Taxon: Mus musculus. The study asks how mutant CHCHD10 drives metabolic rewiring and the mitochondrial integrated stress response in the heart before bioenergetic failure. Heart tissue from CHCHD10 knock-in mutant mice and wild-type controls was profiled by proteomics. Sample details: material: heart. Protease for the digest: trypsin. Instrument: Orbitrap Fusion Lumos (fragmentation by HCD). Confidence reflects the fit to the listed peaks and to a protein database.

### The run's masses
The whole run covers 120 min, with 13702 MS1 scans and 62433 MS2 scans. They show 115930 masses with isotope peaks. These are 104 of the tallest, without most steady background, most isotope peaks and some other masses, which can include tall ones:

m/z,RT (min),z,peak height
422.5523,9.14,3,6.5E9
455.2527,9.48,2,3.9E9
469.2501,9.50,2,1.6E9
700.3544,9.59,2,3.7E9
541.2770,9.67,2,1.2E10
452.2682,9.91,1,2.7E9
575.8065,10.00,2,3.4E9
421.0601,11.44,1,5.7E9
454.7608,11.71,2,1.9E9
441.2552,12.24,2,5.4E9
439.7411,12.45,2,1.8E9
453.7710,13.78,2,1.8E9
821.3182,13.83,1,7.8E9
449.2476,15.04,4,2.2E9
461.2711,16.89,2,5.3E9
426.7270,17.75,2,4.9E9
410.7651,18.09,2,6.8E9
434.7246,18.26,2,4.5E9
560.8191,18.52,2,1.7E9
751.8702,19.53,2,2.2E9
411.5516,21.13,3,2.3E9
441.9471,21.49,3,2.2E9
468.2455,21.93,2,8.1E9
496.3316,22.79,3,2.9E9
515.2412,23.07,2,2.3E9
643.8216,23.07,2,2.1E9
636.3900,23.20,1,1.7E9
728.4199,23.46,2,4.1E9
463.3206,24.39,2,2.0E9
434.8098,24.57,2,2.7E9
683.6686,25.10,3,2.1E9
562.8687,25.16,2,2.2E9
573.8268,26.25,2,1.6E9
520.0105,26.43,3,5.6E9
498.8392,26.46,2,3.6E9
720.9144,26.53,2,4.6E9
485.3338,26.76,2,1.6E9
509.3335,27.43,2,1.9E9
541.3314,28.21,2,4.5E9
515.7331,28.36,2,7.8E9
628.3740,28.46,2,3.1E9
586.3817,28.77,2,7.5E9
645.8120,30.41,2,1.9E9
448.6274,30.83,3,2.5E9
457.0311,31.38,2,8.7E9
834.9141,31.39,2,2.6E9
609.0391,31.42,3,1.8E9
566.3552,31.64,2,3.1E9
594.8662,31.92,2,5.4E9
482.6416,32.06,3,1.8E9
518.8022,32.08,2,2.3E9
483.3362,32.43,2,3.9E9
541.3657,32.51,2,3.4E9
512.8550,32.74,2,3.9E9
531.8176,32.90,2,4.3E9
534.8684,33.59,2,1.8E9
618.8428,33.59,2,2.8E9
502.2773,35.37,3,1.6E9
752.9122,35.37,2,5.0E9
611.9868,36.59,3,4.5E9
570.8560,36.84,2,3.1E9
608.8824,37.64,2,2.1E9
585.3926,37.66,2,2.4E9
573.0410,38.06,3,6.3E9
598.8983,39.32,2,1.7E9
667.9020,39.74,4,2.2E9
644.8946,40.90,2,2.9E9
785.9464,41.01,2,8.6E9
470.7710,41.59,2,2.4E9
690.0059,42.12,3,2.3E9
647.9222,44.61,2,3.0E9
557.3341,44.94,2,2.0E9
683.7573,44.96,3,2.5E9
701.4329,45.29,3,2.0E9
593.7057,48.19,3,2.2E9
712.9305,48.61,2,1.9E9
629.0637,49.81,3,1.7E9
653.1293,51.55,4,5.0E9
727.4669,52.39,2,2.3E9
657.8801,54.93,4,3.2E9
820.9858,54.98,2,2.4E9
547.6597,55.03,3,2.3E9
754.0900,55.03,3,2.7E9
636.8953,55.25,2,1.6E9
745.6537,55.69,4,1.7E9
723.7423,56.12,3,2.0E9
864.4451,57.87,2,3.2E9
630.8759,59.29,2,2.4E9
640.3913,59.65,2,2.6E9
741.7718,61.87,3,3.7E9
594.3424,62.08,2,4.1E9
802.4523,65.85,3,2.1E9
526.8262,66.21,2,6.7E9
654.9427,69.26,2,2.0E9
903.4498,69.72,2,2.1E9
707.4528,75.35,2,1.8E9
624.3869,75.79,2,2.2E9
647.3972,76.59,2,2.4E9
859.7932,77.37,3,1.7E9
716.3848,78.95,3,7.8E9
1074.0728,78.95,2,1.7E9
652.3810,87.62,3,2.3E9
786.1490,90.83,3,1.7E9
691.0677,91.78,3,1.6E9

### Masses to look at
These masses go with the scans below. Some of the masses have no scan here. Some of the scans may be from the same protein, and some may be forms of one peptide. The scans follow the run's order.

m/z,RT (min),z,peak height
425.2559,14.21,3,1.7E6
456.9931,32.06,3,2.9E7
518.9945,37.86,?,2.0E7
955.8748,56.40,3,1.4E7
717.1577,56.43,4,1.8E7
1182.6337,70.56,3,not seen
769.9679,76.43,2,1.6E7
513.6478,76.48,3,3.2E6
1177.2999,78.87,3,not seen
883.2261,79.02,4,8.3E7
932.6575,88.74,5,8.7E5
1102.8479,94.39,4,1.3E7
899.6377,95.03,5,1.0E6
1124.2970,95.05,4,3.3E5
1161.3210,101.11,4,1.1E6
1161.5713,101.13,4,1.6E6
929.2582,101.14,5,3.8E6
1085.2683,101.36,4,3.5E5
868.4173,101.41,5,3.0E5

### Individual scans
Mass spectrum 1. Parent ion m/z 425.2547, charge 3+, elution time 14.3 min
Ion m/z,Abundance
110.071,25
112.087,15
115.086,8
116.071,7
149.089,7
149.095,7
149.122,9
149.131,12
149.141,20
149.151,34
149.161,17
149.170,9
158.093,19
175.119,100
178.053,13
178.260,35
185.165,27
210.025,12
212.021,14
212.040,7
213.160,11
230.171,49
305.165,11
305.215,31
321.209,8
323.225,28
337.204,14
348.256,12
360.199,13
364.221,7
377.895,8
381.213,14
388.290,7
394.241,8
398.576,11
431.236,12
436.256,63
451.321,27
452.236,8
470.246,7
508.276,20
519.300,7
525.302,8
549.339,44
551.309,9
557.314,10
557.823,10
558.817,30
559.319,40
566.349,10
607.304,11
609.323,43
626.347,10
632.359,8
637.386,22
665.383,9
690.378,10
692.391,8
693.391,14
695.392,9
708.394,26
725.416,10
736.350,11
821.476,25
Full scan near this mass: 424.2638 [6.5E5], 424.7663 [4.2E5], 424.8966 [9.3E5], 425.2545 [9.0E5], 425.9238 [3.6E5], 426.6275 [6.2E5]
Proposed sequence: [+304.2071]-MIVTGHRR [high]
Ions assigned:
175.12,y1
525.30,y4
626.35,y5
725.42,y6
436.26,b1
549.34,b2
158.09,y1-NH3
508.28,y4-NH3
609.32,y5-NH3
305.17,y5-NH3++
708.39,y6-NH3
821.48,y7-NH3
452.24,internal TGHR
110.07,Imm-H
112.09,Imm-R-NH3
305.22,intact tag

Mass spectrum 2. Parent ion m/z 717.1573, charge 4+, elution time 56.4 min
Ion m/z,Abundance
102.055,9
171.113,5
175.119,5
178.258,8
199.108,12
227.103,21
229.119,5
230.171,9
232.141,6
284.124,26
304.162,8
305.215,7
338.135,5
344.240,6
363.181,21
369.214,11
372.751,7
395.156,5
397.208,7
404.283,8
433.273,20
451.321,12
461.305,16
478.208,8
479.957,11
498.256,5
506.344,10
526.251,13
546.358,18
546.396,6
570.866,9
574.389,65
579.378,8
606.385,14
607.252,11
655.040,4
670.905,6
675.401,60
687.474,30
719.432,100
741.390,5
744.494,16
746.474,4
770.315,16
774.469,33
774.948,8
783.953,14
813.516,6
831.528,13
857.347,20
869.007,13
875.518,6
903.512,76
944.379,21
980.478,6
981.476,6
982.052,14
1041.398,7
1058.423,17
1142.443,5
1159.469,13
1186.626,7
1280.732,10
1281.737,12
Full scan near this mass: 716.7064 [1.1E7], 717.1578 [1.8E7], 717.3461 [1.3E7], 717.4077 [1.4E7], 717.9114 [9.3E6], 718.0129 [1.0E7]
Proposed sequence: [+304.2071]-QLEVEPEGLEPEAEK[+304.2071]QK[+304.2071] [high]
Ions assigned:
451.32,y1
579.38,y2
506.34,y3++
570.87,y4++
606.39,y5++
670.91,y6++
719.43,y7++
479.96,y7+++
783.95,y8++
869.01,y10++
982.05,y12++
655.04,y12+++
433.27,b1
546.36,b2
675.40,b3
774.47,b4
903.51,b5
1186.63,b8
774.95,y8-H2O++
746.47,a4
875.52,a5
171.11,internal GL
199.11,internal EP-CO
227.10,internal EP
229.12,internal EV
284.12,internal PEG
397.21,internal PEGL
526.25,internal PEGLE
102.06,Imm-E
305.22,intact tag
Apparently also in the isolation window: [+304.2071]-VGLIGSC[+57.0215]TNSSYEDMGR/3 at m/z 717.35, with y1 175.12, y2 232.14, y3 363.18, b2 461.31, y4 478.21, b3 574.39, y5 607.25, b4 687.47, b5 744.49, y6 770.32, b6 831.53, y7 857.35, y8 944.38, y9 1058.42, y10 1159.47

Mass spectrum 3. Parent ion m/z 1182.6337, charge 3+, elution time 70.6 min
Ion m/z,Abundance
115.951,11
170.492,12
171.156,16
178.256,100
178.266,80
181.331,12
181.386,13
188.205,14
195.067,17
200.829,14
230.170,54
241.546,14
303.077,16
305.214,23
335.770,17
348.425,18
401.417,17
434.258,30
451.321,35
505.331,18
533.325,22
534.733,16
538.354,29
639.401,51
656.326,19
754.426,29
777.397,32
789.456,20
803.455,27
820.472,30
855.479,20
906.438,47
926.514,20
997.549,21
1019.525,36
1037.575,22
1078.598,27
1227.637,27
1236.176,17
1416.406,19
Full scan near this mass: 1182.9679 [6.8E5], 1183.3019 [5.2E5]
Proposed sequence: [+304.2071]-EVEDELGPK[+304.2071]PQLEM[+15.9949]VTEAATDTSK[+304.2071] [high]
Ions assigned:
451.32,y1
538.35,y2
639.40,y3
754.43,y4
855.48,y5
926.51,y6
997.55,y7
1227.64,y9
434.26,b1
533.33,b2
777.40,b4
906.44,b5
1019.53,b6
803.46,b9++
505.33,a2
305.21,intact tag

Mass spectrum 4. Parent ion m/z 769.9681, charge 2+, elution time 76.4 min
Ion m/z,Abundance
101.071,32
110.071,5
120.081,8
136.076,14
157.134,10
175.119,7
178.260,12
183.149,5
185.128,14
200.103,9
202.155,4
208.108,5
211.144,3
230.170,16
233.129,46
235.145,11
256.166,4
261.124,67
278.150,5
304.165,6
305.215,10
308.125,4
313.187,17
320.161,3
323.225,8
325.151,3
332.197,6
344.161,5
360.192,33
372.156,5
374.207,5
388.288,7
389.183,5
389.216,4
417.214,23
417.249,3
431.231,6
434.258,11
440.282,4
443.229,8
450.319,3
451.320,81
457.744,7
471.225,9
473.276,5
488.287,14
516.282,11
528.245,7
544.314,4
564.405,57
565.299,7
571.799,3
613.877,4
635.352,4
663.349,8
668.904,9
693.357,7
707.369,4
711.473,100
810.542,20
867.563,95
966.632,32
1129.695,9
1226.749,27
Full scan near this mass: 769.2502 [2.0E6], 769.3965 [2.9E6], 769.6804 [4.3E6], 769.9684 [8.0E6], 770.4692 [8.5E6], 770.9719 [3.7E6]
Proposed sequence: LAQPYVGVFLK[+304.2071] [high]
Ions assigned:
451.32,y1
564.41,y2
711.47,y3
810.54,y4
867.56,y5
966.63,y6
1129.70,y7
1226.75,y8
613.88,y8++
185.13,b2
313.19,b3
157.13,a2
200.10,internal AQ
233.13,internal PY-CO
256.17,internal VGV
261.12,internal PY
304.17,internal GVF
320.16,internal YVG
360.19,internal PYV
389.18,internal QPY
417.21,internal PYVG
417.25,internal GVFL
516.28,internal PYVGV
663.35,internal PYVGVF
101.07,Imm-Q
120.08,Imm-F
136.08,Imm-Y
305.22,intact tag

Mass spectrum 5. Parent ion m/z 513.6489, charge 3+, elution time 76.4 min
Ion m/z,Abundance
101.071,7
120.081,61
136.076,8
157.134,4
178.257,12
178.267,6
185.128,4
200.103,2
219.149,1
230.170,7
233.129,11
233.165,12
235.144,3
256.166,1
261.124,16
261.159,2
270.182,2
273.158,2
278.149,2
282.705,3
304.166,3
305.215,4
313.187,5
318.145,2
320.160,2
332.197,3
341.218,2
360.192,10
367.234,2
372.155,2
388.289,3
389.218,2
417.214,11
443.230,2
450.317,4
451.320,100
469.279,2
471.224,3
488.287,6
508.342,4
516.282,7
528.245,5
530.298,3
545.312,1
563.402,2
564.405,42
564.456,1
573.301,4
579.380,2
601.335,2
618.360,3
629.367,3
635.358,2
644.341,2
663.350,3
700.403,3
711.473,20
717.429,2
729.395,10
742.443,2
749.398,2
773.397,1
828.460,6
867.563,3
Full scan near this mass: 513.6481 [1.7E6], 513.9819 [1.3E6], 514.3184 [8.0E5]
The same neutral mass as scan 4, in a different charge state and at about the same time. Recurring here: scan 4's b2, b3, y1, y2, y3 and y5.
Proposed sequence: LAQPYVGVFLK[+304.2071] [high]
Ions assigned:
451.32,y1
564.41,y2
282.71,y2++
711.47,y3
867.56,y5
185.13,b2
313.19,b3
573.30,b5
729.40,b7
828.46,b8
157.13,a2
545.31,a5
200.10,internal AQ
233.13,internal PY-CO
233.17,internal FL-CO
256.17,internal VGV
261.12,internal PY
261.16,internal FL
304.17,internal GVF
320.16,internal YVG
360.19,internal PYV
417.21,internal PYVG
516.28,internal PYVGV
663.35,internal PYVGVF
101.07,Imm-Q
120.08,Imm-F
136.08,Imm-Y
305.22,intact tag

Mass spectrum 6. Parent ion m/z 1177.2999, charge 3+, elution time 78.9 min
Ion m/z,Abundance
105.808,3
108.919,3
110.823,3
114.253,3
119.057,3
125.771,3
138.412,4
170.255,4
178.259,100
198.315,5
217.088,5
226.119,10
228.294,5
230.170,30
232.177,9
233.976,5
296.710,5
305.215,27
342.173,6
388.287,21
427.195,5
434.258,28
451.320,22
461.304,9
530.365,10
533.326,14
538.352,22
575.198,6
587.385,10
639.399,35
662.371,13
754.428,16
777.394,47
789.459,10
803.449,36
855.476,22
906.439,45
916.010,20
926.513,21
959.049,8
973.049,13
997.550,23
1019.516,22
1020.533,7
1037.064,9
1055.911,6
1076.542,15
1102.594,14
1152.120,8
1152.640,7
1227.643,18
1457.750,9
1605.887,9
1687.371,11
Relative to scan 3, this peptide measures about 16.00 Da lighter. The peaks in common include that scan's y1, y2, y3, y4, y5, y6, y7 and y9.
Proposed sequence: [+304.2071]-EVEDELGPK[+304.2071]PQLEMVTEAATDTSK[+304.2071] [high]
Ions assigned:
451.32,y1
538.35,y2
639.40,y3
754.43,y4
855.48,y5
926.51,y6
997.55,y7
1227.64,y9
1457.75,y11
434.26,b1
533.33,b2
662.37,b3
777.39,b4
906.44,b5
1019.52,b6
1076.54,b7
1605.89,b9
803.45,b9++
916.01,b11++
1037.06,b13++
1102.59,b14++
1152.12,b15++
226.12,internal PQ
530.37,internal PK[+304.2071]
587.39,internal GPK[+304.2071]
305.22,intact tag

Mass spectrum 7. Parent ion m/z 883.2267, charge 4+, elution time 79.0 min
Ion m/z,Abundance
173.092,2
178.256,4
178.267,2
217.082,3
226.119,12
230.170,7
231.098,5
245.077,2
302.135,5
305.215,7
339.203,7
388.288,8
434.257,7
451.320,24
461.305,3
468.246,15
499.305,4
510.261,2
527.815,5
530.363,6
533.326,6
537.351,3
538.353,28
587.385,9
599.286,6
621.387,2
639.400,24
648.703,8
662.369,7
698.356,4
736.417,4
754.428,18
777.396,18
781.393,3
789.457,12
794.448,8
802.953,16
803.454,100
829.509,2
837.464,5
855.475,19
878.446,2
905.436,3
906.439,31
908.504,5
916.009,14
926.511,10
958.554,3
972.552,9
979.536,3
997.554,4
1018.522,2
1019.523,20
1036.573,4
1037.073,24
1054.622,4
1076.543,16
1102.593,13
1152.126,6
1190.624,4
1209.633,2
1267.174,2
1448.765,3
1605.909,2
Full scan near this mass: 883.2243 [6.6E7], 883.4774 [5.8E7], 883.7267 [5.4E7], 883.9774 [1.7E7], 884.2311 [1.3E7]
The same neutral mass as scan 6, in a different charge state and at about the same time. Shared peaks include scan 6's b15++, y1, y2, y3, y4, y5, y6 and y7.
Proposed sequence: [+304.2071]-EVEDELGPK[+304.2071]PQLEMVTEAATDTSK[+304.2071] [high]
Ions assigned:
451.32,y1
538.35,y2
639.40,y3
754.43,y4
855.48,y5
926.51,y6
997.55,y7
434.26,b1
533.33,b2
662.37,b3
777.40,b4
906.44,b5
1019.52,b6
1076.54,b7
1605.91,b9
803.45,b9++
916.01,b11++
972.55,b12++
1037.07,b13++
1102.59,b14++
1152.13,b15++
1267.17,b17++
621.39,y3-H2O
736.42,y4-H2O
837.46,y5-H2O
908.50,y6-H2O
979.54,y7-H2O
1209.63,y9-H2O
794.45,b9-H2O++
878.45,a5
173.09,internal AT
217.08,internal TD
226.12,internal PQ
231.10,internal TE
245.08,internal ED
302.14,internal TEA
339.20,internal PQL
468.25,internal PQLE
530.36,internal PK[+304.2071]
587.39,internal GPK[+304.2071]
599.29,internal PQLEM
698.36,internal PQLEMV
305.22,intact tag

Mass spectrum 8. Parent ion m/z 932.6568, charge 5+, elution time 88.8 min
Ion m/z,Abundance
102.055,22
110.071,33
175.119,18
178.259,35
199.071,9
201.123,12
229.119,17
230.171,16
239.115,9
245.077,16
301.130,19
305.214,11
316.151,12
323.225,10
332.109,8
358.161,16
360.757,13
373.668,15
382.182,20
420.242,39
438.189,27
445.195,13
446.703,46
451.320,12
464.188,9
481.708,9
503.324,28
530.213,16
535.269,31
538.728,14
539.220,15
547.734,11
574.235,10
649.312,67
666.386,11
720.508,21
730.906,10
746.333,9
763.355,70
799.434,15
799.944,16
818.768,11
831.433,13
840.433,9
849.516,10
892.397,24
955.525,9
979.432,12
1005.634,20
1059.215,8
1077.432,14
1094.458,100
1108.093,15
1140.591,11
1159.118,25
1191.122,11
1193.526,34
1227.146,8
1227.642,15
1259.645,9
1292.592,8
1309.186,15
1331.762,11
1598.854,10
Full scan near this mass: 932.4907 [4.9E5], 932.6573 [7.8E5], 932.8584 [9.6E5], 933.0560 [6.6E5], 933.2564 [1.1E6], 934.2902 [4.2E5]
Proposed sequence: [+304.2071]-DDNNESDVVESLDEIYHTGTFAQ[+0.9840]IHEM[+15.9949]QDLGDK[+304.2071]LR [low] / [+304.2071]-DDNNESDVVESLDEIYHTGTFAQIHEM[+15.9949]QDLGDK[+304.2071]LR selected as M+1 [very low]
Ions assigned, taking the likeliest candidate:
175.12,y1
720.51,y3
360.76,y3++
1005.63,y6
503.32,y6++
831.43,y11++
1140.59,y17++
1191.12,y18++
1259.65,y19++
420.24,b1
535.27,b2
649.31,b3
763.36,b4
892.40,b5
979.43,b6
1094.46,b7
1193.53,b8
1292.59,b9
1331.76,y9-CH4SO
799.43,y11-CH4SO++
1159.12,y18-CH4SO++
1227.64,y19-CH4SO++
746.33,b4-NH3
1077.43,b7-NH3
201.12,internal SL
229.12,internal VE
239.12,internal HT
245.08,internal DE
301.13,internal YH
316.15,internal VES
332.11,internal ESD
358.16,internal LDE
445.20,internal ESLD
102.06,Imm-E
110.07,Imm-H
305.21,intact tag

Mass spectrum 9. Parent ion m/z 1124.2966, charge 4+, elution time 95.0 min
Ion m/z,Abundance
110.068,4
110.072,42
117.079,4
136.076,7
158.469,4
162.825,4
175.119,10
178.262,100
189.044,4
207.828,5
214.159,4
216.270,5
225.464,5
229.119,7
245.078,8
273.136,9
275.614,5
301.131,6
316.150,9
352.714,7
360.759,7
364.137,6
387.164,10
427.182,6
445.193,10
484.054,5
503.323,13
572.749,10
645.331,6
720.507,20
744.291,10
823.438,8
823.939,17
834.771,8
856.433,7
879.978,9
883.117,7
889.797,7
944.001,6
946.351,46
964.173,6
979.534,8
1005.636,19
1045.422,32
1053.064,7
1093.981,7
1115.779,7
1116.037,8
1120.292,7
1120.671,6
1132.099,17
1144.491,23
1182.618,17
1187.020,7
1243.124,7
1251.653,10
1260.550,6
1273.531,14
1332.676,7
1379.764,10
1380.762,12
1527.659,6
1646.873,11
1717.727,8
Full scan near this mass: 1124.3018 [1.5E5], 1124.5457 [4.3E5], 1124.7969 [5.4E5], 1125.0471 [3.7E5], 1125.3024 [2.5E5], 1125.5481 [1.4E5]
Proposed sequence: RDDNNESDVVESLDEIYHTGTFAQIHEMQDLGDK[+304.2071]LR [high]
Ions assigned:
175.12,y1
720.51,y3
360.76,y3++
1005.64,y6
503.32,y6++
1120.67,y7
1379.76,y9
823.44,y11++
879.98,y12++
944.00,y13++
979.53,y14++
1053.06,y15++
1132.10,y17++
1182.62,y18++
1332.68,y20++
387.16,b3
744.29,b6
946.35,b8
1045.42,b9
1144.49,b10
572.75,b10++
1273.53,b11
1717.73,b15
364.14,b6-NH3++
1187.02,b21-NH3++
1260.55,b22-NH3++
229.12,internal VE
245.08,internal DE
273.14,internal YH-CO
301.13,internal YH
316.15,internal VES
445.19,internal ESLD
110.07,Imm-H
136.08,Imm-Y
1380.76,y9 13C

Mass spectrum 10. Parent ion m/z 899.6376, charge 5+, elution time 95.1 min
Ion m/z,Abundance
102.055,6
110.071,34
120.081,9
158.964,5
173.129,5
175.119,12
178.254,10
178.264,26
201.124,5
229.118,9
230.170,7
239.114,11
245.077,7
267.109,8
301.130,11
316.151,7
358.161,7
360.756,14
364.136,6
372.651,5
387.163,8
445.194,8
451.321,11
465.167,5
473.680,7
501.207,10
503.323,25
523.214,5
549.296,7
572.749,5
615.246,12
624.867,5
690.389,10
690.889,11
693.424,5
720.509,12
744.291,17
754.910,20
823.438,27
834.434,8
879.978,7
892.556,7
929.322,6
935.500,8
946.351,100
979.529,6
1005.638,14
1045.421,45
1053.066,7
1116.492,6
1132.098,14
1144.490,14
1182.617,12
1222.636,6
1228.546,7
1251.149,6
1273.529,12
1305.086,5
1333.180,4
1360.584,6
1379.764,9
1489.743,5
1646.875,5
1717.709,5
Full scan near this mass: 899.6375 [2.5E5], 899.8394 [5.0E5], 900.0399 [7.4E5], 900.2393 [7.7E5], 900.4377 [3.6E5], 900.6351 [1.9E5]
The same neutral mass as scan 9, in a different charge state and at about the same time. Recurring here: that scan's y6++, y9, y11++, y12++, y14++, y15++, y17++ and y18++.
Proposed sequence: RDDNNESDVVESLDEIYHTGTFAQIHEMQDLGDK[+304.2071]LR [high]
Ions assigned:
175.12,y1
720.51,y3
360.76,y3++
892.56,y5
1005.64,y6
503.32,y6++
624.87,y8++
1379.76,y9
690.39,y9++
754.91,y10++
823.44,y11++
549.30,y11+++
879.98,y12++
979.53,y14++
1053.07,y15++
1132.10,y17++
1182.62,y18++
1251.15,y19++
834.43,y19+++
387.16,b3
501.21,b4
615.25,b5
744.29,b6
372.65,b6++
946.35,b8
473.68,b8++
1045.42,b9
523.21,b9++
1144.49,b10
572.75,b10++
1273.53,b11
1717.71,b15
1116.49,b19++
935.50,y13-NH3++
364.14,b6-NH3++
929.32,b8-NH3
465.17,b8-NH3++
173.13,internal SL-CO
201.12,internal SL
229.12,internal VE
239.11,internal HT
245.08,internal DE
267.11,internal HE
301.13,internal YH
316.15,internal VES
358.16,internal LDE
445.19,internal ESLD
102.06,Imm-E
110.07,Imm-H
120.08,Imm-F
690.89,y9++ 13C

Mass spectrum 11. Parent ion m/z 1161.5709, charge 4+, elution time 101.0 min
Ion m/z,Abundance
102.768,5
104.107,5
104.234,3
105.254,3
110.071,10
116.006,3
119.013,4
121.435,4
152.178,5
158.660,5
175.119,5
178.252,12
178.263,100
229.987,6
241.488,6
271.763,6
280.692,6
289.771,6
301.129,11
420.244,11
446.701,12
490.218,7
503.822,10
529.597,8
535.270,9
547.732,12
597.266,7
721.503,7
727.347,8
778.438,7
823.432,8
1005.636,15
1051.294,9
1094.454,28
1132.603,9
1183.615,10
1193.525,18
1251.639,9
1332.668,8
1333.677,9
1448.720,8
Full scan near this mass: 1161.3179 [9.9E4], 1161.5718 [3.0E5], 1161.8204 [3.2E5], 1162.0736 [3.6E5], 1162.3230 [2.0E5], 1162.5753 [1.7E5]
Proposed sequence: [+304.2071]-DDNNESDVVESLDEIYHTGTFAQIHEMQDLGDK[+304.2071]LR selected as M+1 [low]
Ions assigned:
175.12,y1
1005.64,y6
823.43,y11++
1332.67,y20++
1183.62,y28+++
420.24,b1
535.27,b2
1094.45,b7
1193.53,b8
110.07,Imm-H

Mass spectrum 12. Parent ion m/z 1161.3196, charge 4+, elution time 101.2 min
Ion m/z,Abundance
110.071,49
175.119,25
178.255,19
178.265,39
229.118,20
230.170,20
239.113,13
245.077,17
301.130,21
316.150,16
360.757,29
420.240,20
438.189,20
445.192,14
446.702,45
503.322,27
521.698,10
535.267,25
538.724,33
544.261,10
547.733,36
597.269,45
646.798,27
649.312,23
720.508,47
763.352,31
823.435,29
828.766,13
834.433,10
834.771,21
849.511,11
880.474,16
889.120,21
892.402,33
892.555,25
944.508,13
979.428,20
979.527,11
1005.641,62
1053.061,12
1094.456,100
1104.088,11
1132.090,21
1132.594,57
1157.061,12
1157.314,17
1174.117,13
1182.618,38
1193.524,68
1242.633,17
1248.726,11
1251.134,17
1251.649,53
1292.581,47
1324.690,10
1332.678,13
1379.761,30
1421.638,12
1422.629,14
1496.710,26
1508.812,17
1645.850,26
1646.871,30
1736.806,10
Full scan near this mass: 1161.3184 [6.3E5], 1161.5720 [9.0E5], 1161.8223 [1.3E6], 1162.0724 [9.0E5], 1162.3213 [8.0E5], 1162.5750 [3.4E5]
Against scan 9, the neutral mass is about 148.09 Da heavier. The peaks in common include that scan's y6++, y9, y11++, y14++, y15++, y17++, y18++ and y20++. Shifted by that mass: scan 9's b3 to 535.27 (b2 here), b6 to 892.40 (b5 here), b8 to 1094.46 (b7 here), b9 to 1193.52 (b8 here), b10 to 1292.58 (b9 here).
Proposed sequence: [+304.2071]-DDNNESDVVESLDEIYHTGTFAQIHEMQDLGDK[+304.2071]LR [high]
Ions assigned:
175.12,y1
720.51,y3
360.76,y3++
892.56,y5
1005.64,y6
503.32,y6++
1248.73,y8
1379.76,y9
1508.81,y10
1645.85,y11
823.44,y11++
979.53,y14++
1053.06,y15++
1132.09,y17++
1182.62,y18++
1251.13,y19++
834.43,y19+++
1332.68,y20++
420.24,b1
535.27,b2
649.31,b3
763.35,b4
892.40,b5
979.43,b6
1094.46,b7
1193.52,b8
1292.58,b9
1421.64,b10
1174.12,y18-NH3++
1242.63,y19-NH3++
1157.06,parent-NH3++++
229.12,internal VE
239.11,internal HT
245.08,internal DE
301.13,internal YH
316.15,internal VES
445.19,internal ESLD
110.07,Imm-H
834.77,y19+++ 13C
1157.31,parent-NH3++++ 13C

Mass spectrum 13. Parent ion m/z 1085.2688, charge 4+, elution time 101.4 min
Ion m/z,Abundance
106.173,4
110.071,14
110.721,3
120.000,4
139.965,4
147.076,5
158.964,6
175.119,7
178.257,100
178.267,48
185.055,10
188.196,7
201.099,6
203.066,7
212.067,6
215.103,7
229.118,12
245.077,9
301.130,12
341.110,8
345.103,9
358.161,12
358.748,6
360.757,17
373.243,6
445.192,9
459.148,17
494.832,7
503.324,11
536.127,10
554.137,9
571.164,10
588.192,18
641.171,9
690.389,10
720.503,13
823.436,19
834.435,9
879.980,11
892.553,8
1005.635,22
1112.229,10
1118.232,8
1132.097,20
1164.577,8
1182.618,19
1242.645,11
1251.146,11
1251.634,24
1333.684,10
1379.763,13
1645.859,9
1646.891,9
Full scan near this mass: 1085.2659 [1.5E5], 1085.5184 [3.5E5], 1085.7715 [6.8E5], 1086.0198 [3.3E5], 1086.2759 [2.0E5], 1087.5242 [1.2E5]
Against scan 12, this peptide measures about 304.20 Da lighter. Recurring here: scan 12's y6++, y9, y11, y11++, y17++, y18++, y19++ and y19+++. Shifted by that mass: scan 12's b3 to 345.10, b4 to 459.15, b5 to 588.19.
Proposed sequence: DDNNESDVVESLDEIYHTGTFAQIHEMQDLGDK[+304.2071]LR [fairly high]
Ions assigned:
175.12,y1
720.50,y3
360.76,y3++
892.55,y5
1005.64,y6
503.32,y6++
1379.76,y9
690.39,y9++
1645.86,y11
823.44,y11++
879.98,y12++
1132.10,y17++
1182.62,y18++
1251.15,y19++
834.44,y19+++
345.10,b3
459.15,b4
588.19,b5
1242.65,y19-NH3++
571.16,b5-NH3
203.07,a2
215.10,internal DV
229.12,internal VE
245.08,internal DE
301.13,internal YH
358.16,internal LDE
445.19,internal ESLD
110.07,Imm-H

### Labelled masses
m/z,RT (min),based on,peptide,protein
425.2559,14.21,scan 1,[+304.2071]-MIVTGHRR,Lonp1
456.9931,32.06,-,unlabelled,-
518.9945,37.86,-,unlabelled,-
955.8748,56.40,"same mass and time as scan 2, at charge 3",[+304.2071]-QLEVEPEGLEPEAEK[+304.2071]QK[+304.2071],Lonp1
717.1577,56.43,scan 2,[+304.2071]-QLEVEPEGLEPEAEK[+304.2071]QK[+304.2071],Lonp1
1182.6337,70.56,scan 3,[+304.2071]-EVEDELGPK[+304.2071]PQLEM[+15.9949]VTEAATDTSK[+304.2071],Lonp1
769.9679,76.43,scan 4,LAQPYVGVFLK[+304.2071],Lonp1
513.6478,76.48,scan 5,LAQPYVGVFLK[+304.2071],Lonp1
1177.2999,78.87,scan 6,[+304.2071]-EVEDELGPK[+304.2071]PQLEMVTEAATDTSK[+304.2071],Lonp1
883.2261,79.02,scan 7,[+304.2071]-EVEDELGPK[+304.2071]PQLEMVTEAATDTSK[+304.2071],Lonp1
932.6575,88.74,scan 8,[+304.2071]-DDNNESDVVESLDEIYHTGTFAQ[+0.9840]IHEM[+15.9949]QDLGDK[+304.2071]LR (only a guess),"Lonp1, if the peptide is right"
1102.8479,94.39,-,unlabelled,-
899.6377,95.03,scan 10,RDDNNESDVVESLDEIYHTGTFAQIHEMQDLGDK[+304.2071]LR,Lonp1
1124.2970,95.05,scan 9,RDDNNESDVVESLDEIYHTGTFAQIHEMQDLGDK[+304.2071]LR,Lonp1
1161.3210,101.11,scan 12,[+304.2071]-DDNNESDVVESLDEIYHTGTFAQIHEMQDLGDK[+304.2071]LR,Lonp1
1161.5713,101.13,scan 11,[+304.2071]-DDNNESDVVESLDEIYHTGTFAQIHEMQDLGDK[+304.2071]LR selected as M+1 (uncertain),"Lonp1, if the peptide is right"
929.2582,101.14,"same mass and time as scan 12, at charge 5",[+304.2071]-DDNNESDVVESLDEIYHTGTFAQIHEMQDLGDK[+304.2071]LR,Lonp1
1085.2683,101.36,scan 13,DDNNESDVVESLDEIYHTGTFAQIHEMQDLGDK[+304.2071]LR,Lonp1
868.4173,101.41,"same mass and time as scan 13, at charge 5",DDNNESDVVESLDEIYHTGTFAQIHEMQDLGDK[+304.2071]LR,Lonp1

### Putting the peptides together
- Scans 1, 2, 3, 4, 5, 6, 7, 9, 10, 12 and 13: 6 peptides of Lon protease homolog, mitochondrial (Lonp1, Q8CGK3). These scans cover residues 147-201, 207-223 and 234-257 of its 949 residues. Scans 8 and 11 may belong here too.